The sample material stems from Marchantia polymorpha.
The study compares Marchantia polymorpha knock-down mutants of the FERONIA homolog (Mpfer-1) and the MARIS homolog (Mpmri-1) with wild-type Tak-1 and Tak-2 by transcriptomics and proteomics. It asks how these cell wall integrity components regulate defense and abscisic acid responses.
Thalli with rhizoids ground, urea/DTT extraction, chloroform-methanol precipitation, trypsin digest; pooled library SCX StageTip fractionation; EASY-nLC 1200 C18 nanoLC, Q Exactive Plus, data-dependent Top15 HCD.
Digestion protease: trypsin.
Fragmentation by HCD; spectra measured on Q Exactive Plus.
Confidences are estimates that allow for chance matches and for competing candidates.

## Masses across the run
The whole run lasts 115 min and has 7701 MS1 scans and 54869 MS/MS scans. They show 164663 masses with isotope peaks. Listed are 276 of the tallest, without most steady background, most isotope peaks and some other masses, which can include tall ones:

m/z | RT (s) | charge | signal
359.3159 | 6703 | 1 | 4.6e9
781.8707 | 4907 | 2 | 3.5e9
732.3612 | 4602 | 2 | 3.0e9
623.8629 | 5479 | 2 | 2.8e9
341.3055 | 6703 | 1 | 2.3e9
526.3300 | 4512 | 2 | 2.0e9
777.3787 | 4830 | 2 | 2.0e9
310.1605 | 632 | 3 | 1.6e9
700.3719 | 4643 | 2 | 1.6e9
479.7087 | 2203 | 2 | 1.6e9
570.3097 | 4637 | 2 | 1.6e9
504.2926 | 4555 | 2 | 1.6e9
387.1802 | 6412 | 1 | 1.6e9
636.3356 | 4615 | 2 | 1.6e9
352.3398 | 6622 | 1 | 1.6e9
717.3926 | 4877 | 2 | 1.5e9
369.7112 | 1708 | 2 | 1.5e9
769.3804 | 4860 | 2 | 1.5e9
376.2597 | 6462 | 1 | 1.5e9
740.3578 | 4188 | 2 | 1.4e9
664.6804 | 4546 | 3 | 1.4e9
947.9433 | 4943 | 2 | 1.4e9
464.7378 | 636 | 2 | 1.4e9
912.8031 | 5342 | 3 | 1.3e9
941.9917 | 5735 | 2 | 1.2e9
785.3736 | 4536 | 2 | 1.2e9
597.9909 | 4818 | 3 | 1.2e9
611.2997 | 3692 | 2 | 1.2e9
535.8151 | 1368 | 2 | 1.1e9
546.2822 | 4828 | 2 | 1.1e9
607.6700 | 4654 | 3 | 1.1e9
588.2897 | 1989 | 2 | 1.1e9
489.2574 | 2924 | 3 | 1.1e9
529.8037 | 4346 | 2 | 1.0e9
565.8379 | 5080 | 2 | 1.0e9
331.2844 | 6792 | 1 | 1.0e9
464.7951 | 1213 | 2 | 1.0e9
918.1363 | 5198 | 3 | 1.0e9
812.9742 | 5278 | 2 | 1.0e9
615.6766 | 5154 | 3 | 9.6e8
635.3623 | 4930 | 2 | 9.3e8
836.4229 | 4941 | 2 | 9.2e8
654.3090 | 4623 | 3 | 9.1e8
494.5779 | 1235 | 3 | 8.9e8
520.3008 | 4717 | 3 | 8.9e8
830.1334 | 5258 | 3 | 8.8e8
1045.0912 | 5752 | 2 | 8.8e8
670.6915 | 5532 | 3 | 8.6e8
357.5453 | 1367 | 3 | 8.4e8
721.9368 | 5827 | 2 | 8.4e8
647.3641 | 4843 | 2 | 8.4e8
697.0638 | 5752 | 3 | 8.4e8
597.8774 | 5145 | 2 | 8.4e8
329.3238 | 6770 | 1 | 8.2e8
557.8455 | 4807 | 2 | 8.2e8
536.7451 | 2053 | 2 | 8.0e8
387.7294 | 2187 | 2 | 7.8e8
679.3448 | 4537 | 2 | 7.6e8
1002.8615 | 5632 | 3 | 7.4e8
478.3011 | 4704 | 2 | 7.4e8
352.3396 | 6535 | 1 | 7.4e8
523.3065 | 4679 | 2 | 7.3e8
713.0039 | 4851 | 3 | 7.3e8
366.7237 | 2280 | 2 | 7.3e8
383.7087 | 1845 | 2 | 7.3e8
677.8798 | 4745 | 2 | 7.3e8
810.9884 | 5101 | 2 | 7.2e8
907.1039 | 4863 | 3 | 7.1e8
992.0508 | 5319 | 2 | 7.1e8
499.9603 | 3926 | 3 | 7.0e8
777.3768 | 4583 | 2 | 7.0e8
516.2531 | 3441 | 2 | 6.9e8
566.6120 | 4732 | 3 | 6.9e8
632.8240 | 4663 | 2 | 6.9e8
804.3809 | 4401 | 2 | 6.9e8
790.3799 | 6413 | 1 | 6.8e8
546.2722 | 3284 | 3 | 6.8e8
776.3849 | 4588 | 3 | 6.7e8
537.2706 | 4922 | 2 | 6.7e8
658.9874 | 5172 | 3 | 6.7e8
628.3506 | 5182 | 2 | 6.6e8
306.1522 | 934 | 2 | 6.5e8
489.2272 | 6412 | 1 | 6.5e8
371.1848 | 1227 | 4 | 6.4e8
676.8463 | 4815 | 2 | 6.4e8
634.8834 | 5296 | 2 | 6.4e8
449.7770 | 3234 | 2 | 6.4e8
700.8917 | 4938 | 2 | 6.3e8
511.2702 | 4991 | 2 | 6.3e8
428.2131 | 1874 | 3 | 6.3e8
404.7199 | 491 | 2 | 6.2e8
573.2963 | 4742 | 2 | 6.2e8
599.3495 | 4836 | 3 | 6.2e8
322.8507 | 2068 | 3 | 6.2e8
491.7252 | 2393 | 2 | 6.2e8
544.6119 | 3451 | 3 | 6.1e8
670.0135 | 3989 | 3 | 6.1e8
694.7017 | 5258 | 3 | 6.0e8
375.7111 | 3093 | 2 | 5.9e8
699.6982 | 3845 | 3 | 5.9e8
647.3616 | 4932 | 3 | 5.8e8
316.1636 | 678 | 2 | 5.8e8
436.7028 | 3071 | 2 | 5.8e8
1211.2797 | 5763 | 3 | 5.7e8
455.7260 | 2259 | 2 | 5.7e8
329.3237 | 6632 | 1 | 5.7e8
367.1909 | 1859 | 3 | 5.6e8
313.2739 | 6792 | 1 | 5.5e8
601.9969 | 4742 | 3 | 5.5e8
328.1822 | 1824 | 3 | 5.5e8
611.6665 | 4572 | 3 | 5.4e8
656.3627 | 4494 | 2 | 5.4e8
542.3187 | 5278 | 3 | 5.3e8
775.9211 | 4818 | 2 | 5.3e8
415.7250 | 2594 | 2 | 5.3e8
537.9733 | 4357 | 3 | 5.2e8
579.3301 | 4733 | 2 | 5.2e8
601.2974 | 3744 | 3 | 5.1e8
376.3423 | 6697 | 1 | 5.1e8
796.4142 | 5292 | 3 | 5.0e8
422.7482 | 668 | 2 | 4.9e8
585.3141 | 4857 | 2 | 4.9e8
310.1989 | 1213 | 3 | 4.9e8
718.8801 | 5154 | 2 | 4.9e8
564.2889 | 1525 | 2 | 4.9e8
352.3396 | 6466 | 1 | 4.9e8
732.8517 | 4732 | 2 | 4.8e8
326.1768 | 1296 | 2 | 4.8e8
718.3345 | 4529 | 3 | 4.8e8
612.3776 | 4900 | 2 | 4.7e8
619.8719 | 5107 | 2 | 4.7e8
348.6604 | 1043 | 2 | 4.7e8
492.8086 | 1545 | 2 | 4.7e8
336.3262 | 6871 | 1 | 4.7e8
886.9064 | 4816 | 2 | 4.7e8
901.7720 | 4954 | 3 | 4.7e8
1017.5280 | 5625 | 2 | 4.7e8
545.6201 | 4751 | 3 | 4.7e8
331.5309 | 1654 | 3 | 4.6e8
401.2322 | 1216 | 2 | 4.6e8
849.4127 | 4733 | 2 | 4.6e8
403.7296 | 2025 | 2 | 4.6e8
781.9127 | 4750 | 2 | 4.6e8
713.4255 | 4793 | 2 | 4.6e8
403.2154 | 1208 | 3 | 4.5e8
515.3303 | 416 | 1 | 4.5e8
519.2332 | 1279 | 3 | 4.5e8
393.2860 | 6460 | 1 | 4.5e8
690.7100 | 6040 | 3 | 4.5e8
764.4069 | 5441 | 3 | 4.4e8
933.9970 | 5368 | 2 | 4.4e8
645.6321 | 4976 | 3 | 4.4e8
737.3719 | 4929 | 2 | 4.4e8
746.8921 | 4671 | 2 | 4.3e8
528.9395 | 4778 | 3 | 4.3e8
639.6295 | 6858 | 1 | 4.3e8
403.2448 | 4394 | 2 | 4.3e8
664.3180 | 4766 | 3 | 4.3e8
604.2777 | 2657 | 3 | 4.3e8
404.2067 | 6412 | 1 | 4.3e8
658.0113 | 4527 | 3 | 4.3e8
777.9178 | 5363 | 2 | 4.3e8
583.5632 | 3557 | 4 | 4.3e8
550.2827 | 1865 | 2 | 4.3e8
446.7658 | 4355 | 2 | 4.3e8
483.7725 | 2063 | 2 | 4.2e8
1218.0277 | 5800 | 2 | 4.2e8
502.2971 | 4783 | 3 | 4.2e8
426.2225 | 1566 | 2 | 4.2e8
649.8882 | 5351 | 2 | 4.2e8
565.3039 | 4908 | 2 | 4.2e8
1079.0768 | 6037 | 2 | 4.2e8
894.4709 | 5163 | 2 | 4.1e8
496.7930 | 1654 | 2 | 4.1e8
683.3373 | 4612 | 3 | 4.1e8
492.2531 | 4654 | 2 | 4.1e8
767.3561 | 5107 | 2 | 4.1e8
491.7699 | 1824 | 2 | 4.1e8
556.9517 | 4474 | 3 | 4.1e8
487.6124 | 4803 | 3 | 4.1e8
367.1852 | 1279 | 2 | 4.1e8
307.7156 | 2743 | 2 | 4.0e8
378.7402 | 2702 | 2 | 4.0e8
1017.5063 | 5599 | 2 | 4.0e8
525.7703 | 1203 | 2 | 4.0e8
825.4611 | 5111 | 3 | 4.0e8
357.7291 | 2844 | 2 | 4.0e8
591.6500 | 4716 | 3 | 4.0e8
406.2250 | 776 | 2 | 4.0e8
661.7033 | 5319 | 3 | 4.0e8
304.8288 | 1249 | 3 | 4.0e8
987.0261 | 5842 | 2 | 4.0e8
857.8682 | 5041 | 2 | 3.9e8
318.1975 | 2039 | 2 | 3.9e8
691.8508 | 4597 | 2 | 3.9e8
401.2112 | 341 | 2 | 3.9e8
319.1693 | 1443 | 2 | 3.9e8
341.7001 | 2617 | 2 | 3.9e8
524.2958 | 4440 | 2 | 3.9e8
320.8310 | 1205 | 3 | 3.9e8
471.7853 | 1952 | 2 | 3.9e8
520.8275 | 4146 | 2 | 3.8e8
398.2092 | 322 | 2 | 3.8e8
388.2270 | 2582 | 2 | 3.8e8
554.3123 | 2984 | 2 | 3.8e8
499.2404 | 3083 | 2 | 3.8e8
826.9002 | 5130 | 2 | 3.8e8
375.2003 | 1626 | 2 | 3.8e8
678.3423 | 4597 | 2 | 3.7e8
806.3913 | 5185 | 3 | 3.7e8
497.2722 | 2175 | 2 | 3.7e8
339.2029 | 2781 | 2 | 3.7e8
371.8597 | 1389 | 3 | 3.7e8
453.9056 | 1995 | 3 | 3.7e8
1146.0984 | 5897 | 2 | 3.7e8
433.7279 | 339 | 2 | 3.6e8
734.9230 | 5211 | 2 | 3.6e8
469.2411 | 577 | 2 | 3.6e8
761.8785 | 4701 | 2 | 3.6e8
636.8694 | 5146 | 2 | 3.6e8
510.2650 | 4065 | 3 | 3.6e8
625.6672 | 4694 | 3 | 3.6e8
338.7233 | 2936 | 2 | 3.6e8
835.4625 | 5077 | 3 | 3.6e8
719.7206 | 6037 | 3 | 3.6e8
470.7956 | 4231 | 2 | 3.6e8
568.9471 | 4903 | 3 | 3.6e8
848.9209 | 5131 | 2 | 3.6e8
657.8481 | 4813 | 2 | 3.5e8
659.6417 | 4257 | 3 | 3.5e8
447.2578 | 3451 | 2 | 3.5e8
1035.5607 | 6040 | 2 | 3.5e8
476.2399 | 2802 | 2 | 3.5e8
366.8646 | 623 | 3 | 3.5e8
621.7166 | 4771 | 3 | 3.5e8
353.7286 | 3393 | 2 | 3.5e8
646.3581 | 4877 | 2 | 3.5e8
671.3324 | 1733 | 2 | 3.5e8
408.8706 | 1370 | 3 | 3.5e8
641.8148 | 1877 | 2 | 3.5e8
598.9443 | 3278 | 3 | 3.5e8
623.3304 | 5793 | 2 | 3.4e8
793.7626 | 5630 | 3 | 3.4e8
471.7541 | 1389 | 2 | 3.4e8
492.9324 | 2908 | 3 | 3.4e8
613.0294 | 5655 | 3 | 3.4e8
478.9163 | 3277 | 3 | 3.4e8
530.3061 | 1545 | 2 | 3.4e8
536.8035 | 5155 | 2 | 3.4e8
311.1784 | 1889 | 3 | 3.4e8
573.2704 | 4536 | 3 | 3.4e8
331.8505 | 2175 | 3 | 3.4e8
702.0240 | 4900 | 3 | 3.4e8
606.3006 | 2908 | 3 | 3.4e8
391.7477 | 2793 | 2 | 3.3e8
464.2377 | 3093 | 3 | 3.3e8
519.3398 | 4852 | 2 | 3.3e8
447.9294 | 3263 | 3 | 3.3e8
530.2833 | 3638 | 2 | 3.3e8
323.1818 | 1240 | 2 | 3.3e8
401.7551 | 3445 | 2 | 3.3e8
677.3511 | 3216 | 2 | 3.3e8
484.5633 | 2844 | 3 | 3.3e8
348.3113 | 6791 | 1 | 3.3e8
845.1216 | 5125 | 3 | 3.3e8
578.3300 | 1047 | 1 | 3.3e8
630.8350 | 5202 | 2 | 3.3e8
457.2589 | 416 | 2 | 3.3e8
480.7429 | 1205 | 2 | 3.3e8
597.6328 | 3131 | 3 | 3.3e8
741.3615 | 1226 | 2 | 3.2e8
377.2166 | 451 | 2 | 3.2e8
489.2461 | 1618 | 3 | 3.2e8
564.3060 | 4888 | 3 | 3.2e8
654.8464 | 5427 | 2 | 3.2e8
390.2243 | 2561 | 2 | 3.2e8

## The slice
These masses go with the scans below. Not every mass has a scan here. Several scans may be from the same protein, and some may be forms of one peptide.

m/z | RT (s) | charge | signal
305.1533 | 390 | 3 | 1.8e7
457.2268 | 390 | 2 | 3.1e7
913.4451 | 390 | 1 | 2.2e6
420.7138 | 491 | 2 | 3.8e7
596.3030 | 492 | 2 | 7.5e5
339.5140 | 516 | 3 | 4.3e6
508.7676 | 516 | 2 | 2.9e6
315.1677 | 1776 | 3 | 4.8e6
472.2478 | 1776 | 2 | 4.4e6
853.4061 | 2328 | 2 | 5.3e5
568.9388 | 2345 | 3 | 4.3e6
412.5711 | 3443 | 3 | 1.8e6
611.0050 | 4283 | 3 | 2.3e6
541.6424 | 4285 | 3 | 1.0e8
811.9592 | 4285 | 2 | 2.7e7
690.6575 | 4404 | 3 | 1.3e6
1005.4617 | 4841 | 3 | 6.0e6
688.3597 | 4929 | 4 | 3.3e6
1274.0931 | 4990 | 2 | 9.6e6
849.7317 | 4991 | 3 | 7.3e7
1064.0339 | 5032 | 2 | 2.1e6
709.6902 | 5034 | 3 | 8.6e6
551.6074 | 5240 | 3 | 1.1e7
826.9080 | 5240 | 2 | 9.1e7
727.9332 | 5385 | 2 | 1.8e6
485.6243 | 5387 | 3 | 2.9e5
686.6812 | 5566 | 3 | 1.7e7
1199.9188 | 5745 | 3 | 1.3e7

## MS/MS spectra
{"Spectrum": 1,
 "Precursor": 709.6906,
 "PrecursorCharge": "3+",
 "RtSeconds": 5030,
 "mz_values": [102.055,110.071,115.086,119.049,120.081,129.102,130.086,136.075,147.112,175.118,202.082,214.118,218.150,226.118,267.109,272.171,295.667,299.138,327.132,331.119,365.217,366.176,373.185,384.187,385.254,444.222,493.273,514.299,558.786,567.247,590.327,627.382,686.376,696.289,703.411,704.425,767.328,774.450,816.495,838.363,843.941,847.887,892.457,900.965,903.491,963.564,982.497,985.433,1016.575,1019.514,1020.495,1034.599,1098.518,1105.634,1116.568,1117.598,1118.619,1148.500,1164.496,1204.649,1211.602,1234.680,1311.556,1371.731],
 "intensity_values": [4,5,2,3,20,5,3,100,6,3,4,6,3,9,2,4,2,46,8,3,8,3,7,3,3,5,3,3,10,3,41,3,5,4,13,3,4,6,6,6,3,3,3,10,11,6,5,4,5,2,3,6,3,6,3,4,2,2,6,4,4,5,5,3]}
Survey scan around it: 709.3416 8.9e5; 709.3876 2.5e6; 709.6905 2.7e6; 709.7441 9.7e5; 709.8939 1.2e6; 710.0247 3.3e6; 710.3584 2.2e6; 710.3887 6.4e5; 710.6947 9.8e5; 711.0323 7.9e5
Best hit: YYNSEVHEAAFILPQFAK
How sure: 99%
Assignments:
* 147.11 = y1
* 218.15 = y2
* 365.22 = y3
* 493.27 = y4
* 590.33 = y5
* 295.67 = y5++
* 703.41 = y6
* 816.50 = y7
* 963.56 = y8
* 1034.60 = y9
* 1105.63 = y10
* 1234.68 = y11
* 1371.73 = y12
* 686.38 = y12++
* 843.94 = y15++
* 900.97 = y16++
* 982.50 = y17++
* 327.13 = b2
* 1164.50 = b10
* 1311.56 = b11
* 129.10 = y1-H2O
* 130.09 = y1-NH3
* 892.46 = y16-NH3++
* 299.14 = a2
* 202.08 = int NS
* 226.12 = int PQ
* 267.11 = int HE
* 366.18 = int EVH
* 373.19 = int PQF
* 444.22 = int PQFA
* 102.06 = immonium E
* 110.07 = immonium H
* 120.08 = immonium F
* 136.08 = immonium Y

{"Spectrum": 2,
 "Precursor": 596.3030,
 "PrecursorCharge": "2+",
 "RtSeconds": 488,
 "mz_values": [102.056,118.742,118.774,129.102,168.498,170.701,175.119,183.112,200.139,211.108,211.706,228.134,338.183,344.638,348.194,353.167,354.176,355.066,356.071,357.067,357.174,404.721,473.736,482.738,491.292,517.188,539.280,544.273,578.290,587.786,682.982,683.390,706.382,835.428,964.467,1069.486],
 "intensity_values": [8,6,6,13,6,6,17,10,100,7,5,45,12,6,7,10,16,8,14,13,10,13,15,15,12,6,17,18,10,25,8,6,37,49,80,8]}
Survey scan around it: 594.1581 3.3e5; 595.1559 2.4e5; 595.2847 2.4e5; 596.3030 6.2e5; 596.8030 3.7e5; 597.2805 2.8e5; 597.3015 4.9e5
Best hit: NLEESQTSKR
How sure: 99%
Assignments:
* 175.12 = y1
* 491.29 = y4
* 706.38 = y6
* 835.43 = y7
* 964.47 = y8
* 482.74 = y8++
* 539.28 = y9++
* 228.13 = b2
* 357.17 = b3
* 473.74 = y8-H2O++
* 211.11 = b2-NH3
* 200.14 = a2
* 587.79 = precursor-NH3++
* 102.06 = immonium E

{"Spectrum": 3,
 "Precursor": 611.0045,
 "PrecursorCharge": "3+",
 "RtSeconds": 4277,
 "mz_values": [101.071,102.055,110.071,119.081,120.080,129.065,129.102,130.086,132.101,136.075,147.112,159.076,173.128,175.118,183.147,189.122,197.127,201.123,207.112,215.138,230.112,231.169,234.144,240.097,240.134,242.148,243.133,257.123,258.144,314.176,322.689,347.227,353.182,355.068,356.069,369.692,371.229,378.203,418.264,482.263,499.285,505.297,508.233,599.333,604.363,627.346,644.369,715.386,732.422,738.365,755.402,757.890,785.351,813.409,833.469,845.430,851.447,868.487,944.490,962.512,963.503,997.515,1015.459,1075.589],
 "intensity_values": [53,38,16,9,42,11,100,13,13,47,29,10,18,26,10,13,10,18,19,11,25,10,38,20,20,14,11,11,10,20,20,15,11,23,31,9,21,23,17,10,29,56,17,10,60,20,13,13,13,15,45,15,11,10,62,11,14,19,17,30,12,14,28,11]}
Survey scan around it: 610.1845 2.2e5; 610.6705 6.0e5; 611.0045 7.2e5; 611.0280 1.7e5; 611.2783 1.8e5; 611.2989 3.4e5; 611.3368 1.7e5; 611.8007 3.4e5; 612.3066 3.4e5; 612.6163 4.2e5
Best hit: KELQQQLETQVSALSK via the M+1 peak
How sure: 99%
Assignments:
* 147.11 = y1
* 234.14 = y2
* 347.23 = y3
* 418.26 = y4
* 505.30 = y5
* 604.36 = y6
* 732.42 = y7
* 833.47 = y8
* 962.51 = y9
* 1075.59 = y10
* 851.45 = y15++
* 258.14 = b2
* 371.23 = b3
* 499.29 = b4
* 627.35 = b5
* 314.18 = b5++
* 755.40 = b6
* 378.20 = b6++
* 868.49 = b7
* 129.10 = y1-H2O
* 130.09 = y1-NH3
* 201.12 = y4-NH3++
* 240.13 = b2-H2O
* 482.26 = b4-NH3
* 369.69 = b6-NH3++
* 159.08 = int SA
* 215.14 = int EL-CO
* 230.11 = int TQ
* 242.15 = int LQ
* 243.13 = int EL
* 257.12 = int QQ
* 101.07 = immonium Q
* 102.06 = immonium E

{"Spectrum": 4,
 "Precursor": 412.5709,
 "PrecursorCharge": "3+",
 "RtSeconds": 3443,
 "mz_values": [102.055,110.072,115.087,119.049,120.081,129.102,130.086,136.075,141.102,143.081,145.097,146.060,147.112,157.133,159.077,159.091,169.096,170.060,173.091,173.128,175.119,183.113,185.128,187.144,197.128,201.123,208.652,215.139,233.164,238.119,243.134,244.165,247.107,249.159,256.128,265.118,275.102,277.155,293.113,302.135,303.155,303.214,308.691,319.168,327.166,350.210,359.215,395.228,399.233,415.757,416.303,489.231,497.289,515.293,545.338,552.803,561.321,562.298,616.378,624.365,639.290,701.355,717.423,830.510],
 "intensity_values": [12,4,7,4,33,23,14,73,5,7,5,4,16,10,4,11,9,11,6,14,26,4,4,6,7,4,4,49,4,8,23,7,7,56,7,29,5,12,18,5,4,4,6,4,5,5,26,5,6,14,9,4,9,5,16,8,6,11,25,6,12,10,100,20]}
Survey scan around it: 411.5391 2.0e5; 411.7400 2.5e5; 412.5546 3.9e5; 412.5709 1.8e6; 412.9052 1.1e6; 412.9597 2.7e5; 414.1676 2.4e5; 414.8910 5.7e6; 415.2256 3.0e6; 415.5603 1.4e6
Best hit: IEYITAELKR
How sure: 99%
Assignments:
* 175.12 = y1
* 303.21 = y2
* 416.30 = y3
* 208.65 = y3++
* 545.34 = y4
* 616.38 = y5
* 308.69 = y5++
* 717.42 = y6
* 359.22 = y6++
* 830.51 = y7
* 415.76 = y7++
* 497.29 = y8++
* 243.13 = b2
* 350.21 = y6-H2O++
* 552.80 = y9-H2O++
* 215.14 = a2
* 145.10 = int TA-CO
* 173.09 = int TA
* 249.16 = int YI-CO
* 265.12 = int EY-CO
* 275.10 = int EY-H2O
* 277.16 = int YI
* 293.11 = int EY
* 302.14 = int TAE
* 102.06 = immonium E
* 136.08 = immonium Y

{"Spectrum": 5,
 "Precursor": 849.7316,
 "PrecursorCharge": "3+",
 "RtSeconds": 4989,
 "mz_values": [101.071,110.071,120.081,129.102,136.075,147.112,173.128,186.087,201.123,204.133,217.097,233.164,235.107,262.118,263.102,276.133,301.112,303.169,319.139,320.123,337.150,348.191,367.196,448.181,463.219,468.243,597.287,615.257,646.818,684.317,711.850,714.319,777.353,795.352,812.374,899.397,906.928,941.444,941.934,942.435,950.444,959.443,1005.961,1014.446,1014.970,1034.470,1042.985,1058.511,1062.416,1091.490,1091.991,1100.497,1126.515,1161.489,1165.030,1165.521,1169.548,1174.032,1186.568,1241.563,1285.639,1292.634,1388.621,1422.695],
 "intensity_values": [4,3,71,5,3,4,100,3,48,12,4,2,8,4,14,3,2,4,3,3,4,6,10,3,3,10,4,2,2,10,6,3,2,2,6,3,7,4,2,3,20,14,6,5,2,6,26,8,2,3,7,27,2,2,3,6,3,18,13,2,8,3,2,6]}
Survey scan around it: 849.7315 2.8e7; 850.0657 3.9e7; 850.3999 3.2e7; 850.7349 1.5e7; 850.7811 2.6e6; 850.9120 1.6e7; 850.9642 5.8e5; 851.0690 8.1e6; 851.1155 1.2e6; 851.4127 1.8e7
Best hit: SLFDGQSDFQHVQVFQSETYGK
How sure: 99%
Assignments:
* 147.11 = y1
* 204.13 = y2
* 367.20 = y3
* 468.24 = y4
* 597.29 = y5
* 684.32 = y6
* 812.37 = y7
* 959.44 = y8
* 1058.51 = y9
* 1186.57 = y10
* 1285.64 = y11
* 1422.70 = y12
* 711.85 = y12++
* 906.93 = y15++
* 950.44 = y16++
* 1042.99 = y18++
* 1100.50 = y19++
* 1174.03 = y20++
* 201.12 = b2
* 348.19 = b3
* 463.22 = b4
* 129.10 = y1-H2O
* 795.35 = y7-NH3
* 1169.55 = y10-NH3
* 941.93 = y16-NH3++
* 1005.96 = y17-NH3++
* 1034.47 = y18-NH3++
* 1091.49 = y19-H2O++
* 1091.99 = y19-NH3++
* 1165.03 = y20-H2O++
* 1165.52 = y20-NH3++
* 173.13 = a2
* 186.09 = int GQ
* 235.11 = int FD-CO
* 263.10 = int FD
* 276.13 = int FQ
* 301.11 = int DGQ
* 320.12 = int FDG
* 448.18 = int FDGQ
* 101.07 = immonium Q
* 110.07 = immonium H
* 120.08 = immonium F
* 136.08 = immonium Y
* 942.44 = y16-NH3++ isotope

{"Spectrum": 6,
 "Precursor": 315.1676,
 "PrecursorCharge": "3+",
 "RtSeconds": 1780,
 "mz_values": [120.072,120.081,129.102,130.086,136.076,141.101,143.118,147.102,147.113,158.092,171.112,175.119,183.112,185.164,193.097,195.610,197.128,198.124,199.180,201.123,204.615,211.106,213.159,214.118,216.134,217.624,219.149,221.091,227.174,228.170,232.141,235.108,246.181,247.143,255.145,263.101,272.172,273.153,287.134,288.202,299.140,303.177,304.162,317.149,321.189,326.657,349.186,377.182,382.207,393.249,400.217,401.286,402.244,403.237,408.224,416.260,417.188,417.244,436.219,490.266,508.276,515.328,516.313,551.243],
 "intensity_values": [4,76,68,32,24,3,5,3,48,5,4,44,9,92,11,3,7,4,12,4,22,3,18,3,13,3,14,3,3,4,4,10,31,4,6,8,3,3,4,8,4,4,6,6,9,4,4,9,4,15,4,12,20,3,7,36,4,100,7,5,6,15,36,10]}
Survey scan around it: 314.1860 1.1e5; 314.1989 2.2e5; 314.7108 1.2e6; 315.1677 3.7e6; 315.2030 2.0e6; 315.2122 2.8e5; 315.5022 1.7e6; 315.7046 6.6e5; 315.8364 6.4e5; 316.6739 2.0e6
Best hit: SKGYDFVK
How sure: 99%
Assignments:
* 147.11 = y1
* 246.18 = y2
* 393.25 = y3
* 197.13 = y3++
* 508.28 = y4
* 216.13 = b2
* 273.15 = b3
* 436.22 = b4
* 551.24 = b5
* 129.10 = y1-H2O
* 130.09 = y1-NH3
* 228.17 = y2-H2O
* 490.27 = y4-H2O
* 198.12 = b2-H2O
* 255.15 = b3-H2O
* 408.22 = a4
* 349.19 = int KGY
* 120.08 = immonium F
* 136.08 = immonium Y

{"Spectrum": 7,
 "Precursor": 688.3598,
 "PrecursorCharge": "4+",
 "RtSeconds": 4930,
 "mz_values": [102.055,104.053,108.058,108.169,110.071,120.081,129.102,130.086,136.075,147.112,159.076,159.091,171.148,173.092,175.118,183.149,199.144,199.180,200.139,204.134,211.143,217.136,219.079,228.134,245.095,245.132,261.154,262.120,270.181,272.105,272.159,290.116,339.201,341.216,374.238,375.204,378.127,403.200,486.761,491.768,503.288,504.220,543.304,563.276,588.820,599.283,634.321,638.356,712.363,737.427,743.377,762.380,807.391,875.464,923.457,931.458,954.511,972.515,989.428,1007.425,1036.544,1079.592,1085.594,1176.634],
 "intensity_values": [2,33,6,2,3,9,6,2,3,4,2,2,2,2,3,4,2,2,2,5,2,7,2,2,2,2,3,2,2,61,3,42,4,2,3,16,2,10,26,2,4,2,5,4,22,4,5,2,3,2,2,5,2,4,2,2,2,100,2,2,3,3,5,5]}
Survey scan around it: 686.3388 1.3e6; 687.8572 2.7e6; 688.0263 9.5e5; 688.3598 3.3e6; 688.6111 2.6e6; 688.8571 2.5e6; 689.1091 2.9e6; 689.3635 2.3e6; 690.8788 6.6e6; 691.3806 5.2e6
Best hit: unknown

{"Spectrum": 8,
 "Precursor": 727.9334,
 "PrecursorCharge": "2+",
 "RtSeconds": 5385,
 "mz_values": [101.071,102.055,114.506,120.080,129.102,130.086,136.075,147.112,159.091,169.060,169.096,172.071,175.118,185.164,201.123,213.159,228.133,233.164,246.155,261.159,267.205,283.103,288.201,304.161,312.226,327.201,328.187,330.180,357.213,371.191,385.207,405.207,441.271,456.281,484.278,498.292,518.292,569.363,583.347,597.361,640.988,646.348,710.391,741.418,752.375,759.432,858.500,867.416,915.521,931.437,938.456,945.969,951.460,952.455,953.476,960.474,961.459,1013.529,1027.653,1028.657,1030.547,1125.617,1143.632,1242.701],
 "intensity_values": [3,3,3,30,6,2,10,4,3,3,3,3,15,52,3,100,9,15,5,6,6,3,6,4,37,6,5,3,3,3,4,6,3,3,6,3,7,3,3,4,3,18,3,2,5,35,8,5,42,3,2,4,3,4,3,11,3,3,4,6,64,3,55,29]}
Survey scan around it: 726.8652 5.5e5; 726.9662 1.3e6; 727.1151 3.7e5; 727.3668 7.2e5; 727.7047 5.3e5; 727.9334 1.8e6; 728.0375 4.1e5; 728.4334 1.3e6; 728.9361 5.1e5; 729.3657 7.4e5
Best hit: VLVLDGVIQLTER
How sure: 99%
Assignments:
* 175.12 = y1
* 304.16 = y2
* 405.21 = y3
* 518.29 = y4
* 646.35 = y5
* 759.43 = y6
* 858.50 = y7
* 915.52 = y8
* 1030.55 = y9
* 1143.63 = y10
* 1242.70 = y11
* 213.16 = b2
* 312.23 = b3
* 597.36 = b6
* 741.42 = y6-H2O
* 1013.53 = y9-NH3
* 1125.62 = y10-H2O
* 185.16 = a2
* 569.36 = a6
* 328.19 = int VLD
* 385.21 = int VLDG
* 441.27 = int LVLD
* 456.28 = int IQLT
* 101.07 = immonium Q
* 102.06 = immonium E

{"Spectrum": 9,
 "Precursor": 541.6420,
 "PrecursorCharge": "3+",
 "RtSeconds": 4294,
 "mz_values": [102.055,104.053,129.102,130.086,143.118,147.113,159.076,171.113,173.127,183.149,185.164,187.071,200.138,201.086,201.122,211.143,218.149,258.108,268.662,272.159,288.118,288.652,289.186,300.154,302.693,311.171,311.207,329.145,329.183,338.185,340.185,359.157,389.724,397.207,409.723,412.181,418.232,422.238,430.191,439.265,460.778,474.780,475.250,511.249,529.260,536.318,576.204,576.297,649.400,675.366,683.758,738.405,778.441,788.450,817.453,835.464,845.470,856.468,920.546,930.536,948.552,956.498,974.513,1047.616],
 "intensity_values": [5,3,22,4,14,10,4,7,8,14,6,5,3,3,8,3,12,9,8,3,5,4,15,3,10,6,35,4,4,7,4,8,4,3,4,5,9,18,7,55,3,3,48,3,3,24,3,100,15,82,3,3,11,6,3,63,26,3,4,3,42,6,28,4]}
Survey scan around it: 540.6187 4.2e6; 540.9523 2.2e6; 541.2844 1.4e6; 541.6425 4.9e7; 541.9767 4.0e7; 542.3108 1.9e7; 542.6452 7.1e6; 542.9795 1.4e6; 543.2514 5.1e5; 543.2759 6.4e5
Best hit: KPVNPIEGIVTGEAAK
How sure: 99%
Assignments:
* 147.11 = y1
* 218.15 = y2
* 289.19 = y3
* 418.23 = y4
* 475.25 = y5
* 576.30 = y6
* 288.65 = y6++
* 675.37 = y7
* 338.19 = y7++
* 788.45 = y8
* 845.47 = y9
* 974.51 = y10
* 439.27 = b4
* 536.32 = b5
* 268.66 = b5++
* 649.40 = b6
* 778.44 = b7
* 389.72 = b7++
* 835.46 = b8
* 948.55 = b9
* 474.78 = b9++
* 1047.62 = b10
* 129.10 = y1-H2O
* 130.09 = y1-NH3
* 200.14 = y2-H2O
* 201.12 = y2-NH3
* 272.16 = y3-NH3
* 329.18 = y7-H2O++
* 956.50 = y10-H2O
* 422.24 = b4-NH3
* 817.45 = b8-H2O
* 409.72 = b8-NH3++
* 930.54 = b9-H2O
* 143.12 = int GI-CO
* 159.08 = int TG
* 171.11 = int GI
* 183.15 = int PI-CO
* 187.07 = int EG
* 201.09 = int EA
* 211.14 = int PI
* 258.11 = int GEA
* 288.12 = int TGE
* 300.15 = int IEG
* 311.17 = int PVN
* 329.15 = int GEAA
* 340.19 = int PIE
* 359.16 = int TGEA
* 397.21 = int PIEG
* 102.06 = immonium E

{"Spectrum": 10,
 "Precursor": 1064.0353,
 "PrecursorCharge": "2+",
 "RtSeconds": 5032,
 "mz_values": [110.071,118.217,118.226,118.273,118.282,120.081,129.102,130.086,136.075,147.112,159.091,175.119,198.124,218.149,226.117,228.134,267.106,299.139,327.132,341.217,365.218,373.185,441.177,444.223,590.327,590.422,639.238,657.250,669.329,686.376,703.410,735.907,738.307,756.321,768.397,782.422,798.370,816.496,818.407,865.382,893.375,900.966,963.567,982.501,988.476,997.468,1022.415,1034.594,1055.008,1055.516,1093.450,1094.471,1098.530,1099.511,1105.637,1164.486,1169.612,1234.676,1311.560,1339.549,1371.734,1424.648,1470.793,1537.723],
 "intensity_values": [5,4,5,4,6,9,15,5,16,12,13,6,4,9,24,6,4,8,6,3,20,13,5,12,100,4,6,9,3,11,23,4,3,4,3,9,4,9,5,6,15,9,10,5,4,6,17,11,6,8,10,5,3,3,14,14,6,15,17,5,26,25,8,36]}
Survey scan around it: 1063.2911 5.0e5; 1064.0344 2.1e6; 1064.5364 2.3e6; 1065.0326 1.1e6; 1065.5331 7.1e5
The same neutral mass as scan 1, at another charge and at about the same time. The peaks in common include scan 1's y8, y9, y10, y11, y12, y12++, y16++ and y17++.
Best hit: YYNSEVHEAAFILPQFAK
How sure: 99%
Assignments:
* 147.11 = y1
* 218.15 = y2
* 365.22 = y3
* 590.33 = y5
* 703.41 = y6
* 816.50 = y7
* 963.57 = y8
* 1034.59 = y9
* 1105.64 = y10
* 1234.68 = y11
* 1371.73 = y12
* 686.38 = y12++
* 1470.79 = y13
* 735.91 = y13++
* 900.97 = y16++
* 982.50 = y17++
* 327.13 = b2
* 441.18 = b3
* 657.25 = b5
* 756.32 = b6
* 893.38 = b7
* 1022.42 = b8
* 1093.45 = b9
* 1164.49 = b10
* 1311.56 = b11
* 1424.65 = b12
* 1537.72 = b13
* 129.10 = y1-H2O
* 130.09 = y1-NH3
* 639.24 = b5-H2O
* 738.31 = b6-H2O
* 299.14 = a2
* 865.38 = a7
* 1055.01 = precursor-H2O++
* 1055.52 = precursor-NH3++
* 198.12 = int PQ-CO
* 226.12 = int PQ
* 267.11 = int HE
* 373.19 = int PQF
* 444.22 = int PQFA
* 110.07 = immonium H
* 120.08 = immonium F
* 136.08 = immonium Y

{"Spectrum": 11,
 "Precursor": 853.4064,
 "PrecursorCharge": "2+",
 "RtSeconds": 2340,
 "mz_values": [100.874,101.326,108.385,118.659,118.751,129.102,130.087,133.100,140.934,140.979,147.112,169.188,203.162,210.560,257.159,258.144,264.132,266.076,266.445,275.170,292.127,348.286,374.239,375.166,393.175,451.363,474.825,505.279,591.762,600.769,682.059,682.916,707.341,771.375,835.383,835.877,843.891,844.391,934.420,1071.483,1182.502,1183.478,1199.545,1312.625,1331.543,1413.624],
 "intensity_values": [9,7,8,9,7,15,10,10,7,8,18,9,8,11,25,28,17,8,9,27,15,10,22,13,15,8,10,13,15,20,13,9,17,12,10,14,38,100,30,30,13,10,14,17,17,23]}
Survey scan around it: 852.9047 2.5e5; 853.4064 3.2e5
Best hit: QYTIQHGENEMVQK via the M+1 peak
How sure: 99%
Assignments:
* 147.11 = y1
* 275.17 = y2
* 374.24 = y3
* 505.28 = y4
* 934.42 = y8
* 1199.55 = y10
* 1312.63 = y11
* 707.34 = y12++
* 292.13 = b2
* 393.18 = b3
* 771.38 = b6
* 1071.48 = b9
* 600.77 = b10++
* 129.10 = y1-H2O
* 130.09 = y1-NH3
* 257.16 = y2-H2O
* 258.14 = y2-NH3
* 375.17 = b3-H2O
* 1182.50 = b10-H2O
* 591.76 = b10-H2O++
* 264.13 = a2
* 843.89 = precursor-H2O++
* 844.39 = precursor-NH3++

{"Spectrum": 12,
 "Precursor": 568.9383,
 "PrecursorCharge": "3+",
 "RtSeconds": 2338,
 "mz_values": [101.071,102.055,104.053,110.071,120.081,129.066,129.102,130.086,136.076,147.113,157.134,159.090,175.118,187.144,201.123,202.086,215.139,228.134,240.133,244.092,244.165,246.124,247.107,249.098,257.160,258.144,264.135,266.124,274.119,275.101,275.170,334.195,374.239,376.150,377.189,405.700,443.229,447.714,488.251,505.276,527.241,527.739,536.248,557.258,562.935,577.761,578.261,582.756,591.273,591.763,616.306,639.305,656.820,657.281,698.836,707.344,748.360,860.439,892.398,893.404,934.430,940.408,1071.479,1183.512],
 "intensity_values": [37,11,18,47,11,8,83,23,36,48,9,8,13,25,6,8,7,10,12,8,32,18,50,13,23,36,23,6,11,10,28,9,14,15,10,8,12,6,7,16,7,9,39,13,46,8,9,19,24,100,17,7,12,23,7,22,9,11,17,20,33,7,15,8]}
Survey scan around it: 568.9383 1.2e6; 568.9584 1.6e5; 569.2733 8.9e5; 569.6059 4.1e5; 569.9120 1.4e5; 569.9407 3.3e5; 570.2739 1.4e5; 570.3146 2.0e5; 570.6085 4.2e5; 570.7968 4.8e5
Best hit: QYTIQHGENEMVQK
How sure: 99%
Assignments:
* 147.11 = y1
* 275.17 = y2
* 374.24 = y3
* 505.28 = y4
* 748.36 = y6
* 934.43 = y8
* 656.82 = y11++
* 707.34 = y12++
* 1071.48 = b9
* 536.25 = b9++
* 129.10 = y1-H2O
* 130.09 = y1-NH3
* 257.16 = y2-H2O
* 258.14 = y2-NH3
* 591.27 = y10-H2O++
* 698.84 = y12-NH3++
* 274.12 = b2-H2O
* 275.10 = b2-NH3
* 376.15 = b3-NH3
* 488.25 = b4-H2O
* 616.31 = b5-H2O
* 377.19 = b6-H2O++
* 405.70 = b7-H2O++
* 940.41 = b8-NH3
* 527.24 = b9-H2O++
* 527.74 = b9-NH3++
* 1183.51 = b10-NH3
* 591.76 = b10-H2O++
* 657.28 = b11-H2O++
* 101.07 = a1
* 264.14 = a2
* 562.94 = precursor-H2O+++
* 187.14 = int TI-CO
* 215.14 = int TI
* 228.13 = int VQ
* 244.09 = int EN
* 266.12 = int QH
* 102.06 = immonium E
* 104.05 = immonium M
* 110.07 = immonium H
* 136.08 = immonium Y

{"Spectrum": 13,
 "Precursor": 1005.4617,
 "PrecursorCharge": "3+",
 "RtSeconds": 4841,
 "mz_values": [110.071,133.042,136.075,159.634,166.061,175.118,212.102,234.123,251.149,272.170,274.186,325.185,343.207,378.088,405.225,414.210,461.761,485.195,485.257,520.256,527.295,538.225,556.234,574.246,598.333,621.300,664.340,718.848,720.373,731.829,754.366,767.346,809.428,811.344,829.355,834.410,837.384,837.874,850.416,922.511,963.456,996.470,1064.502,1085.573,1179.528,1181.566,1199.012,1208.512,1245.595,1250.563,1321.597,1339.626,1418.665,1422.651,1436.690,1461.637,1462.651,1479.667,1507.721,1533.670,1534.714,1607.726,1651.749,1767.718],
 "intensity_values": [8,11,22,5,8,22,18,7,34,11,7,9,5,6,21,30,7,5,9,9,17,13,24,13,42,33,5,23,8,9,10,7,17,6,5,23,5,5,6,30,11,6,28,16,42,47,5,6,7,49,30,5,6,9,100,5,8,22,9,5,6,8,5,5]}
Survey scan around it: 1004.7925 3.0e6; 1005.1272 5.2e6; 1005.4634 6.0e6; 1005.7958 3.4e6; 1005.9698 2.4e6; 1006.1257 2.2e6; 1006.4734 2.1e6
Best hit: IHYIAPNIYC[+57.0215]C[+57.0215]GAGTAADTENVTDMVR via the M+2 peak
How sure: 99%
Assignments:
* 175.12 = y1
* 274.19 = y2
* 405.23 = y3
* 520.26 = y4
* 621.30 = y5
* 720.37 = y6
* 834.41 = y7
* 963.46 = y8
* 1064.50 = y9
* 1179.53 = y10
* 1250.56 = y11
* 1321.60 = y12
* 1422.65 = y13
* 1479.67 = y14
* 1607.73 = y16
* 251.15 = b2
* 414.21 = b3
* 527.30 = b4
* 598.33 = b5
* 809.43 = b7
* 922.51 = b8
* 461.76 = b8++
* 1085.57 = b9
* 1245.60 = b10
* 1462.65 = b12
* 731.83 = b12++
* 767.35 = b13++
* 1199.01 = y22-H2O++
* 837.38 = b15-H2O++
* 837.87 = b15-NH3++
* 212.10 = int PN
* 325.19 = int PNI
* 378.09 = int C[+57.0215]C[+57.0215]G
* 110.07 = immonium H
* 133.04 = immonium C(cam)
* 136.08 = immonium Y

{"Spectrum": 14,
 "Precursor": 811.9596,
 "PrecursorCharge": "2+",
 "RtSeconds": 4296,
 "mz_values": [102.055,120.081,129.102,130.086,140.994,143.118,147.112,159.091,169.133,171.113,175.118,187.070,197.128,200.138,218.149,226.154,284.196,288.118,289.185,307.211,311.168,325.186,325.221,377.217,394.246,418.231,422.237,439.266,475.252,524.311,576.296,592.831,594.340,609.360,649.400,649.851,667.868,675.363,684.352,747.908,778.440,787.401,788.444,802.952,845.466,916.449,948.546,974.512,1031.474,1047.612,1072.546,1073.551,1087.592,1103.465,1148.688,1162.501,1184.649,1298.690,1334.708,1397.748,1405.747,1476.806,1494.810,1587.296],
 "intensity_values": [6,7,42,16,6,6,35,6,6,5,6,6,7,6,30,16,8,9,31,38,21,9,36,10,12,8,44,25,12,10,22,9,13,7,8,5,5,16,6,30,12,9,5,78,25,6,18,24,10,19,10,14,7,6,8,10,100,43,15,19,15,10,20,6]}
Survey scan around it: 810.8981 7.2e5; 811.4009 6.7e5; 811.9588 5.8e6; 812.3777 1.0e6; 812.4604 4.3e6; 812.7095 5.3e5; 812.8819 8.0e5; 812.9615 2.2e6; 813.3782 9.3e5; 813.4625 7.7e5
Same neutral mass as scan 9, in a different charge state and at about the same time. The peaks in common include scan 9's y3, y4, y5, y6, y7, y8, y9 and y10.
Best hit: KPVNPIEGIVTGEAAK
How sure: 99%
Assignments:
* 147.11 = y1
* 218.15 = y2
* 289.19 = y3
* 418.23 = y4
* 475.25 = y5
* 576.30 = y6
* 675.36 = y7
* 788.44 = y8
* 845.47 = y9
* 974.51 = y10
* 1087.59 = y11
* 1184.65 = y12
* 592.83 = y12++
* 1298.69 = y13
* 649.85 = y13++
* 1397.75 = y14
* 1494.81 = y15
* 747.91 = y15++
* 226.15 = b2
* 325.22 = b3
* 439.27 = b4
* 649.40 = b6
* 778.44 = b7
* 948.55 = b9
* 1047.61 = b10
* 524.31 = b10++
* 1334.71 = b13
* 667.87 = b13++
* 1405.75 = b14
* 1476.81 = b15
* 129.10 = y1-H2O
* 130.09 = y1-NH3
* 200.14 = y2-H2O
* 307.21 = b3-H2O
* 422.24 = b4-NH3
* 594.34 = b12-H2O++
* 802.95 = precursor-H2O++
* 143.12 = int GI-CO
* 169.13 = int PV-CO
* 171.11 = int GI
* 187.07 = int EG
* 197.13 = int PV
* 288.12 = int TGE
* 311.17 = int PVN
* 325.19 = int NPI
* 609.36 = int PIEGIV
* 102.06 = immonium E

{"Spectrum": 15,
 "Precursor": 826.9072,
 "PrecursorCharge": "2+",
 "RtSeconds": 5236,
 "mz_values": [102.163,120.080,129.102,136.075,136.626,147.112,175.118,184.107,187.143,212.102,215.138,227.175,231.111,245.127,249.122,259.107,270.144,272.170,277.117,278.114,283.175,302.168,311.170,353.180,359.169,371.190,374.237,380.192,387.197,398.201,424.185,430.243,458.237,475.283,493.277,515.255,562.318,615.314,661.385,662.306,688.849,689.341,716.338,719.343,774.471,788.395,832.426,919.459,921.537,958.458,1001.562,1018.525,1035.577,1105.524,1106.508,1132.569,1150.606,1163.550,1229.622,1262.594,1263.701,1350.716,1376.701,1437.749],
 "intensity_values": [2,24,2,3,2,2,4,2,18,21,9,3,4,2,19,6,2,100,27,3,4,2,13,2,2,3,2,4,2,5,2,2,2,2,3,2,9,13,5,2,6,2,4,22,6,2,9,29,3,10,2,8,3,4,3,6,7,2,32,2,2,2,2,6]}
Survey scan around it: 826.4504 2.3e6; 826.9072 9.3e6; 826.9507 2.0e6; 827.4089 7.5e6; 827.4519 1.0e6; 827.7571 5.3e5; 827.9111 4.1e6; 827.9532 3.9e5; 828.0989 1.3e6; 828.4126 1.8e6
Best hit: EFFPNVSIGFQDPR
How sure: 99%
Assignments:
* 175.12 = y1
* 272.17 = y2
* 387.20 = y3
* 515.26 = y4
* 719.34 = y6
* 832.43 = y7
* 919.46 = y8
* 1018.53 = y9
* 1132.57 = y10
* 1229.62 = y11
* 615.31 = y11++
* 1376.70 = y12
* 688.85 = y12++
* 277.12 = b2
* 424.19 = b3
* 259.11 = b2-H2O
* 716.34 = b6-H2O
* 249.12 = a2
* 184.11 = int PN-CO
* 212.10 = int PN
* 245.13 = int FP
* 311.17 = int PNV
* 359.17 = int FPN
* 398.20 = int PNVS
* 458.24 = int FPNV
* 120.08 = immonium F

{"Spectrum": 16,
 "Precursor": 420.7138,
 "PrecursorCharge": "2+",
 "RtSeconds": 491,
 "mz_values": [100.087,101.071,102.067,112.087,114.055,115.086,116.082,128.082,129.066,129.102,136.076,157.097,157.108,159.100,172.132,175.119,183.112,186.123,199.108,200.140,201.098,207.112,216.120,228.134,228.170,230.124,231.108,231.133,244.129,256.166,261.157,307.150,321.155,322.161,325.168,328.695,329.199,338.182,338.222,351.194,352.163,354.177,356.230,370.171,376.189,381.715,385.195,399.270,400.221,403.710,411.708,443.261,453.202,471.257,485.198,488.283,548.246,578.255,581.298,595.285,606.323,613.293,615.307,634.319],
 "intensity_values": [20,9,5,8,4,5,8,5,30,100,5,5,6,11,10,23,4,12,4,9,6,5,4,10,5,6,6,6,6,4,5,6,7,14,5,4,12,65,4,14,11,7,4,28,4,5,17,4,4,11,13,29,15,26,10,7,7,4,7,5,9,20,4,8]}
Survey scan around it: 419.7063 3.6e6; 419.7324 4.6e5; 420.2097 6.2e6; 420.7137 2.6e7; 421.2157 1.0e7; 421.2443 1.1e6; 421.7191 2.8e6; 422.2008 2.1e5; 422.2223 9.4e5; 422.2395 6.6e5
Best hit: not identified

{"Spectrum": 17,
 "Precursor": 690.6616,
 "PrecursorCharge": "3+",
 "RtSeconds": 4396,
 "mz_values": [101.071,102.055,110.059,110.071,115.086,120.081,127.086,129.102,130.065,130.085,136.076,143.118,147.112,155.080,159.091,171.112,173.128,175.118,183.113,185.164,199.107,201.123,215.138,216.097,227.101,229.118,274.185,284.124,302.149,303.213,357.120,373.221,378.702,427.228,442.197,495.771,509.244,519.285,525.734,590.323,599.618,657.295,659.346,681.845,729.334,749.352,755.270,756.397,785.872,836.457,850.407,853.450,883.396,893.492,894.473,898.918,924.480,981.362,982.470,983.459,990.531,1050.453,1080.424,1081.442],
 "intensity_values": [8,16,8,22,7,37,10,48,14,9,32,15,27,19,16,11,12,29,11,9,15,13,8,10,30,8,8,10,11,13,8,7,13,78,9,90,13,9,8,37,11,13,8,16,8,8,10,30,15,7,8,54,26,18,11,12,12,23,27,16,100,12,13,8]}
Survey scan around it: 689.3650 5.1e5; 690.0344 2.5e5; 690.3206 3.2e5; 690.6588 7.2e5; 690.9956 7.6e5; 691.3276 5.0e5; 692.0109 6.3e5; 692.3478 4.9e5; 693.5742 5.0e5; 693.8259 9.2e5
Best hit: unassigned

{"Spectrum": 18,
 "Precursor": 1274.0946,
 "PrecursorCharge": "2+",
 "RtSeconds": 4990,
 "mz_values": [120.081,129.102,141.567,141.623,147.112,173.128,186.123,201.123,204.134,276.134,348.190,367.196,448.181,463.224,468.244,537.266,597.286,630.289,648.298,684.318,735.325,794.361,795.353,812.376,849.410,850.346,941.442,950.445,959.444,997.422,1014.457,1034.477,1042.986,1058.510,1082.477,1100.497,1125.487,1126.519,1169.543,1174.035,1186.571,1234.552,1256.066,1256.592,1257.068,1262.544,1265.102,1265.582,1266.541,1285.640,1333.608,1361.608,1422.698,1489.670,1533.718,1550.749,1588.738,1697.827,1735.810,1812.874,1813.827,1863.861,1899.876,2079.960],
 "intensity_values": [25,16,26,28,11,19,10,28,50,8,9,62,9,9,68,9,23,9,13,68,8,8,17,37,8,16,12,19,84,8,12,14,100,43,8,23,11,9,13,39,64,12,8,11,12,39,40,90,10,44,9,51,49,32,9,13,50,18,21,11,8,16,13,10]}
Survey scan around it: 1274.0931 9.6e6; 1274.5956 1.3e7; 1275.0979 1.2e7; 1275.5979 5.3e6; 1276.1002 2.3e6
Same neutral mass as scan 5, in a different charge state and at about the same time. Recurring here: scan 5's y9, y10, y11, y12, y16++, y18++, y19++ and y20++.
Best hit: SLFDGQSDFQHVQVFQSETYGK
How sure: 99%
Assignments:
* 147.11 = y1
* 204.13 = y2
* 367.20 = y3
* 468.24 = y4
* 597.29 = y5
* 684.32 = y6
* 812.38 = y7
* 959.44 = y8
* 1058.51 = y9
* 1186.57 = y10
* 1285.64 = y11
* 1422.70 = y12
* 1550.75 = y13
* 1697.83 = y14
* 849.41 = y14++
* 1899.88 = y16
* 950.45 = y16++
* 1042.99 = y18++
* 1100.50 = y19++
* 1174.04 = y20++
* 201.12 = b2
* 348.19 = b3
* 648.30 = b6
* 735.33 = b7
* 850.35 = b8
* 997.42 = b9
* 1125.49 = b10
* 1262.54 = b11
* 1361.61 = b12
* 1489.67 = b13
* 1588.74 = b14
* 1735.81 = b15
* 1863.86 = b16
* 129.10 = y1-H2O
* 186.12 = y2-H2O
* 794.36 = y7-H2O
* 795.35 = y7-NH3
* 941.44 = y8-H2O
* 1169.54 = y10-NH3
* 1533.72 = y13-NH3
* 1034.48 = y18-NH3++
* 630.29 = b6-H2O
* 1082.48 = b19-NH3++
* 173.13 = a2
* 1234.55 = a11
* 1333.61 = a12
* 1265.58 = precursor-NH3++
* 276.13 = int FQ
* 448.18 = int FDGQ
* 120.08 = immonium F

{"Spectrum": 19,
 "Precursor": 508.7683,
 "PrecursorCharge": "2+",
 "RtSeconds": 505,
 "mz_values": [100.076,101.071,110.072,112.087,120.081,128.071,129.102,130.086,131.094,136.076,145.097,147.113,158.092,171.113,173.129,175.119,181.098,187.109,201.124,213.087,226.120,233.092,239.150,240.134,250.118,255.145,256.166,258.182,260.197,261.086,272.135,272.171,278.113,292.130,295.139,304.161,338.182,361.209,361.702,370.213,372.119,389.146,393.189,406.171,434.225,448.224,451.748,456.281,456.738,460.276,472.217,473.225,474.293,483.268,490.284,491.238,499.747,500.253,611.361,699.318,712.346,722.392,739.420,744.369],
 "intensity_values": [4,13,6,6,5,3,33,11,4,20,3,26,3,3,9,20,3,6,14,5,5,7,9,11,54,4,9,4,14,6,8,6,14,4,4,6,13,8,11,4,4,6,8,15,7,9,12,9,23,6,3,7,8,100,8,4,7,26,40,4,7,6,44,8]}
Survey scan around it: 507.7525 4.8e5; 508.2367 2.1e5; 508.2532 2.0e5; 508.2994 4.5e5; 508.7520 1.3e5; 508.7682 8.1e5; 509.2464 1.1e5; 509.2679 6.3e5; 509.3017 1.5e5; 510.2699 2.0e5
Best hit: NYQKPNPR
How sure: 99%
Assignments:
* 175.12 = y1
* 272.17 = y2
* 483.27 = y4
* 611.36 = y5
* 739.42 = y6
* 370.21 = y6++
* 451.75 = y7++
* 278.11 = b2
* 406.17 = b3
* 158.09 = y1-NH3
* 255.15 = y2-NH3
* 722.39 = y6-NH3
* 361.70 = y6-NH3++
* 261.09 = b2-NH3
* 389.15 = b3-NH3
* 250.12 = a2
* 500.25 = precursor-NH3++
* 292.13 = int YQ
* 101.07 = immonium Q
* 112.09 = immonium R-NH3
* 136.08 = immonium Y

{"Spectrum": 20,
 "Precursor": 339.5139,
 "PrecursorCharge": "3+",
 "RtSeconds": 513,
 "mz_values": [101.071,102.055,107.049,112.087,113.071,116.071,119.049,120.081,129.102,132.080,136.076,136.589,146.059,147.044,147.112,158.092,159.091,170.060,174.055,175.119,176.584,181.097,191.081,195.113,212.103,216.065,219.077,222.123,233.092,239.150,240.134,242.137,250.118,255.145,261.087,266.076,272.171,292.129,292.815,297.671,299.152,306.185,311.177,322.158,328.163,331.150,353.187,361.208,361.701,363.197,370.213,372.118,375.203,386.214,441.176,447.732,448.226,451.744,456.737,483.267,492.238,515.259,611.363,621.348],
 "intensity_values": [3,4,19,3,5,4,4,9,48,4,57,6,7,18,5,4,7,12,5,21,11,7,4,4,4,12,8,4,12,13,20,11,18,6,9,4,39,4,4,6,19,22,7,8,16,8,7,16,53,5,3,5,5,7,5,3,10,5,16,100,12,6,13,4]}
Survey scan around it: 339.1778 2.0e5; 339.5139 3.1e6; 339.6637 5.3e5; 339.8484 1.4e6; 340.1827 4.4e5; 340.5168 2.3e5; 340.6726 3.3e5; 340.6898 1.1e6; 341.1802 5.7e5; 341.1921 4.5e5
Same neutral mass as scan 19, at another charge and at about the same time. Recurring here: scan 19's y1, y2, y4, y5, y6++ and y7++.
Best hit: NYQKPNPR
How sure: 99%
Assignments:
* 175.12 = y1
* 272.17 = y2
* 136.59 = y2++
* 386.21 = y3
* 483.27 = y4
* 242.14 = y4++
* 611.36 = y5
* 306.19 = y5++
* 370.21 = y6++
* 451.74 = y7++
* 158.09 = y1-NH3
* 255.15 = y2-NH3
* 297.67 = y5-NH3++
* 361.70 = y6-NH3++
* 261.09 = b2-NH3
* 250.12 = a2
* 212.10 = int PN
* 292.13 = int YQ
* 101.07 = immonium Q
* 112.09 = immonium R-NH3
* 136.08 = immonium Y

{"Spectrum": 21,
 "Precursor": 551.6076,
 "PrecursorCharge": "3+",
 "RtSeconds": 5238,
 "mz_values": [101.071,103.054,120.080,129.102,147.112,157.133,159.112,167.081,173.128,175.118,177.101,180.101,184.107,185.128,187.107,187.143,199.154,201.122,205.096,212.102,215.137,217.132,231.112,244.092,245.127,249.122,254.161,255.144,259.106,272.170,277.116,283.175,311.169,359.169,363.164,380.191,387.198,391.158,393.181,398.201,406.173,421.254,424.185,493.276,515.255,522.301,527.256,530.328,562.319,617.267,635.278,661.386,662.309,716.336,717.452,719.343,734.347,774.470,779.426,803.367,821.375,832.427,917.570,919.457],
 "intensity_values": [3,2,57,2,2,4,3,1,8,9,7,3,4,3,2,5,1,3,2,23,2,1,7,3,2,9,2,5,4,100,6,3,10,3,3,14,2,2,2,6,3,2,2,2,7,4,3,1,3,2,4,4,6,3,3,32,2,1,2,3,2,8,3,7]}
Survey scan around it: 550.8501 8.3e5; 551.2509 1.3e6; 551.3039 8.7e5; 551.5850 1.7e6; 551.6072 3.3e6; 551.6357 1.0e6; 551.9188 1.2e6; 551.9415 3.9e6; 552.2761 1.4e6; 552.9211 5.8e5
Same neutral mass as scan 15, at another charge and at about the same time. The peaks in common include scan 15's b3, y1, y2, y3, y4, y6, y7 and y8.
Best hit: EFFPNVSIGFQDPR
How sure: 99%
Assignments:
* 175.12 = y1
* 272.17 = y2
* 387.20 = y3
* 515.26 = y4
* 719.34 = y6
* 832.43 = y7
* 919.46 = y8
* 277.12 = b2
* 424.19 = b3
* 635.28 = b5
* 734.35 = b6
* 821.38 = b7
* 254.16 = y2-H2O
* 255.14 = y2-NH3
* 259.11 = b2-H2O
* 406.17 = b3-H2O
* 617.27 = b5-H2O
* 716.34 = b6-H2O
* 803.37 = b7-H2O
* 249.12 = a2
* 159.11 = int VS-CO
* 173.13 = int SI-CO
* 177.10 = int GF-CO
* 184.11 = int PN-CO
* 187.11 = int VS
* 201.12 = int SI
* 205.10 = int GF
* 212.10 = int PN
* 217.13 = int FP-CO
* 244.09 = int QD
* 245.13 = int FP
* 311.17 = int PNV
* 359.17 = int FPN
* 391.16 = int FQD
* 398.20 = int PNVS
* 101.07 = immonium Q
* 120.08 = immonium F

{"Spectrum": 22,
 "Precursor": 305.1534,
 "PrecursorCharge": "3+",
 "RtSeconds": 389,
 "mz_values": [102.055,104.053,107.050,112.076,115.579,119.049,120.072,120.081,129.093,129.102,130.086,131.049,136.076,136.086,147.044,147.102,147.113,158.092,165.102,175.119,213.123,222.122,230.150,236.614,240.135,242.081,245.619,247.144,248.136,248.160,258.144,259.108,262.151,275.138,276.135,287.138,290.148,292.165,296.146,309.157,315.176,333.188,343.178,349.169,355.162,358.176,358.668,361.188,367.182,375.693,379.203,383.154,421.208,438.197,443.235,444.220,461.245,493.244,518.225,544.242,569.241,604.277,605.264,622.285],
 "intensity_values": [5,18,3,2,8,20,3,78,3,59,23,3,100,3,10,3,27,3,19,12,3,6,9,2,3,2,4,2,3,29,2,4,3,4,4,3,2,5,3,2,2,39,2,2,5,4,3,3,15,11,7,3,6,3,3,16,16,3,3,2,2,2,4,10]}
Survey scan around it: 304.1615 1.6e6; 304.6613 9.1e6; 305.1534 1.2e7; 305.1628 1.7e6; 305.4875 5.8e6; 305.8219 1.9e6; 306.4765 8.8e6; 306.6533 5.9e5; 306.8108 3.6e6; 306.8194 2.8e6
Best hit: YKENMTK
How sure: 99%
Assignments:
* 147.11 = y1
* 248.16 = y2
* 379.20 = y3
* 493.24 = y4
* 622.29 = y5
* 375.69 = y6++
* 292.17 = b2
* 421.21 = b3
* 129.10 = y1-H2O
* 130.09 = y1-NH3
* 230.15 = y2-H2O
* 115.58 = y2-H2O++
* 361.19 = y3-H2O
* 604.28 = y5-H2O
* 605.26 = y5-NH3
* 367.18 = y6-NH3++
* 275.14 = b2-NH3
* 518.23 = b4-NH3
* 240.14 = int KE-H2O
* 258.14 = int KE
* 102.06 = immonium E
* 104.05 = immonium M
* 136.08 = immonium Y

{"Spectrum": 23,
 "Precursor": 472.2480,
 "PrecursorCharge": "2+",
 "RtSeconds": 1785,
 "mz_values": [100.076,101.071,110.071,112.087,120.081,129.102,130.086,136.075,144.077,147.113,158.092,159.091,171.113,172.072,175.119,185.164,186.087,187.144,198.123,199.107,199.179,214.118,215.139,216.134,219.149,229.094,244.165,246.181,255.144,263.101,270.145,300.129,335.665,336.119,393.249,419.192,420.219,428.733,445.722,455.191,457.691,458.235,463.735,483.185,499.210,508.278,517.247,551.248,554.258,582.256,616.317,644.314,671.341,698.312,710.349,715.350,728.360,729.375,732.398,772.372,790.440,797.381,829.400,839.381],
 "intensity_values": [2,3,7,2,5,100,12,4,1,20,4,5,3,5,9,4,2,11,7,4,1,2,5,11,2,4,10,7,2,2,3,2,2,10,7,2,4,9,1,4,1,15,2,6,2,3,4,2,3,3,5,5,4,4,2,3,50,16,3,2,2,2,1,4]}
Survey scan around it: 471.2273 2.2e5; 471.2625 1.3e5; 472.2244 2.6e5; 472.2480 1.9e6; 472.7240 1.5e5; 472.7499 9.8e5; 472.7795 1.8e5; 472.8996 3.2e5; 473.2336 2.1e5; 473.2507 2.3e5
Same neutral mass as scan 6, in a different charge state and at about the same time. Recurring here: that scan's b2, b5, y1, y2, y3 and y4.
Best hit: SKGYDFVK
How sure: 99%
Assignments:
* 147.11 = y1
* 246.18 = y2
* 393.25 = y3
* 508.28 = y4
* 671.34 = y5
* 728.36 = y6
* 428.73 = y7++
* 216.13 = b2
* 551.25 = b5
* 698.31 = b6
* 797.38 = b7
* 129.10 = y1-H2O
* 130.09 = y1-NH3
* 710.35 = y6-H2O
* 420.22 = y7-NH3++
* 198.12 = b2-H2O
* 199.11 = b2-NH3
* 255.14 = b3-H2O
* 419.19 = b4-NH3
* 463.74 = precursor-NH3++
* 336.12 = int GYD
* 483.19 = int GYDF
* 120.08 = immonium F
* 136.08 = immonium Y

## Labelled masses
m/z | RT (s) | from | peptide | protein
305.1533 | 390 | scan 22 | YKENMTK | Proteasome subunit beta (A0A176WJY4)
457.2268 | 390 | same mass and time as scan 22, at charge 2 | YKENMTK | Proteasome subunit beta (A0A176WJY4)
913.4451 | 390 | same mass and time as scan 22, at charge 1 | YKENMTK | Proteasome subunit beta (A0A176WJY4)
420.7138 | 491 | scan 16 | unassigned | -
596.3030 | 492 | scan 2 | NLEESQTSKR | Prefoldin subunit 6 (A0AAF6AXX0)
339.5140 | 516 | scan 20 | NYQKPNPR | Proteasome subunit beta (A0A176WJY4)
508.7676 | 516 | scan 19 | NYQKPNPR | Proteasome subunit beta (A0A176WJY4)
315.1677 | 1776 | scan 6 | SKGYDFVK | Proteasome subunit beta (A0A176WJY4)
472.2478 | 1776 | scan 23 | SKGYDFVK | Proteasome subunit beta (A0A176WJY4)
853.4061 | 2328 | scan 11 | QYTIQHGENEMVQK via the M+1 peak | Prefoldin subunit 6 (A0AAF6AXX0)
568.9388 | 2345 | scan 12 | QYTIQHGENEMVQK | Prefoldin subunit 6 (A0AAF6AXX0)
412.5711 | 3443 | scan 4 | IEYITAELKR | Prefoldin subunit 6 (A0AAF6AXX0)
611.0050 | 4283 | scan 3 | KELQQQLETQVSALSK via the M+1 peak | Prefoldin subunit 6 (A0AAF6AXX0)
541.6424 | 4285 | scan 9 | KPVNPIEGIVTGEAAK | spermidine synthase (A0AAF6BTH3)
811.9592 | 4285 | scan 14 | KPVNPIEGIVTGEAAK | spermidine synthase (A0AAF6BTH3)
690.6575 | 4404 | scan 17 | unassigned | -
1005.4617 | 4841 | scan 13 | IHYIAPNIYC[+57.0215]C[+57.0215]GAGTAADTENVTDMVR via the M+2 peak | Proteasome subunit beta (A0A176WJY4)
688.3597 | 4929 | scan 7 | unassigned | -
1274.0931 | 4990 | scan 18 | SLFDGQSDFQHVQVFQSETYGK | spermidine synthase (A0AAF6BTH3)
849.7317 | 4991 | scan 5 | SLFDGQSDFQHVQVFQSETYGK | spermidine synthase (A0AAF6BTH3)
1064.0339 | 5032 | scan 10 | YYNSEVHEAAFILPQFAK | spermidine synthase (A0AAF6BTH3)
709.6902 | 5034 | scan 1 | YYNSEVHEAAFILPQFAK | spermidine synthase (A0AAF6BTH3)
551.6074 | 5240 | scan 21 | EFFPNVSIGFQDPR | spermidine synthase (A0AAF6BTH3)
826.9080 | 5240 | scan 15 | EFFPNVSIGFQDPR | spermidine synthase (A0AAF6BTH3)
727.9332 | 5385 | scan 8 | VLVLDGVIQLTER | spermidine synthase (A0AAF6BTH3)
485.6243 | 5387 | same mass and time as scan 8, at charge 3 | VLVLDGVIQLTER | spermidine synthase (A0AAF6BTH3)
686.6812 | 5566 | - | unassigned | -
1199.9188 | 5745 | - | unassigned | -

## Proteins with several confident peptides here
- Scans 1, 5, 8, 9, 10, 14, 15, 18 and 21: 5 peptides of spermidine synthase (Mp_6g18590, A0AAF6BTH3). These scans cover residues 113-147, 208-221, 338-353 and 359-376 of its 385 residues.
- Scans 2, 3, 4, 11 and 12: 4 peptides of Prefoldin subunit 6 (Mp_3g06090, A0AAF6AXX0). These scans cover residues 6-21, 35-48, 83-92 and 99-108 of its 128 residues.
- Scans 6, 13, 19, 20, 22 and 23: 4 peptides of Proteasome subunit beta (AXG93_4773s1480, A0A176WJY4). These scans cover residues 73-99, 181-187, 229-236 and 241-248 of its 275 residues.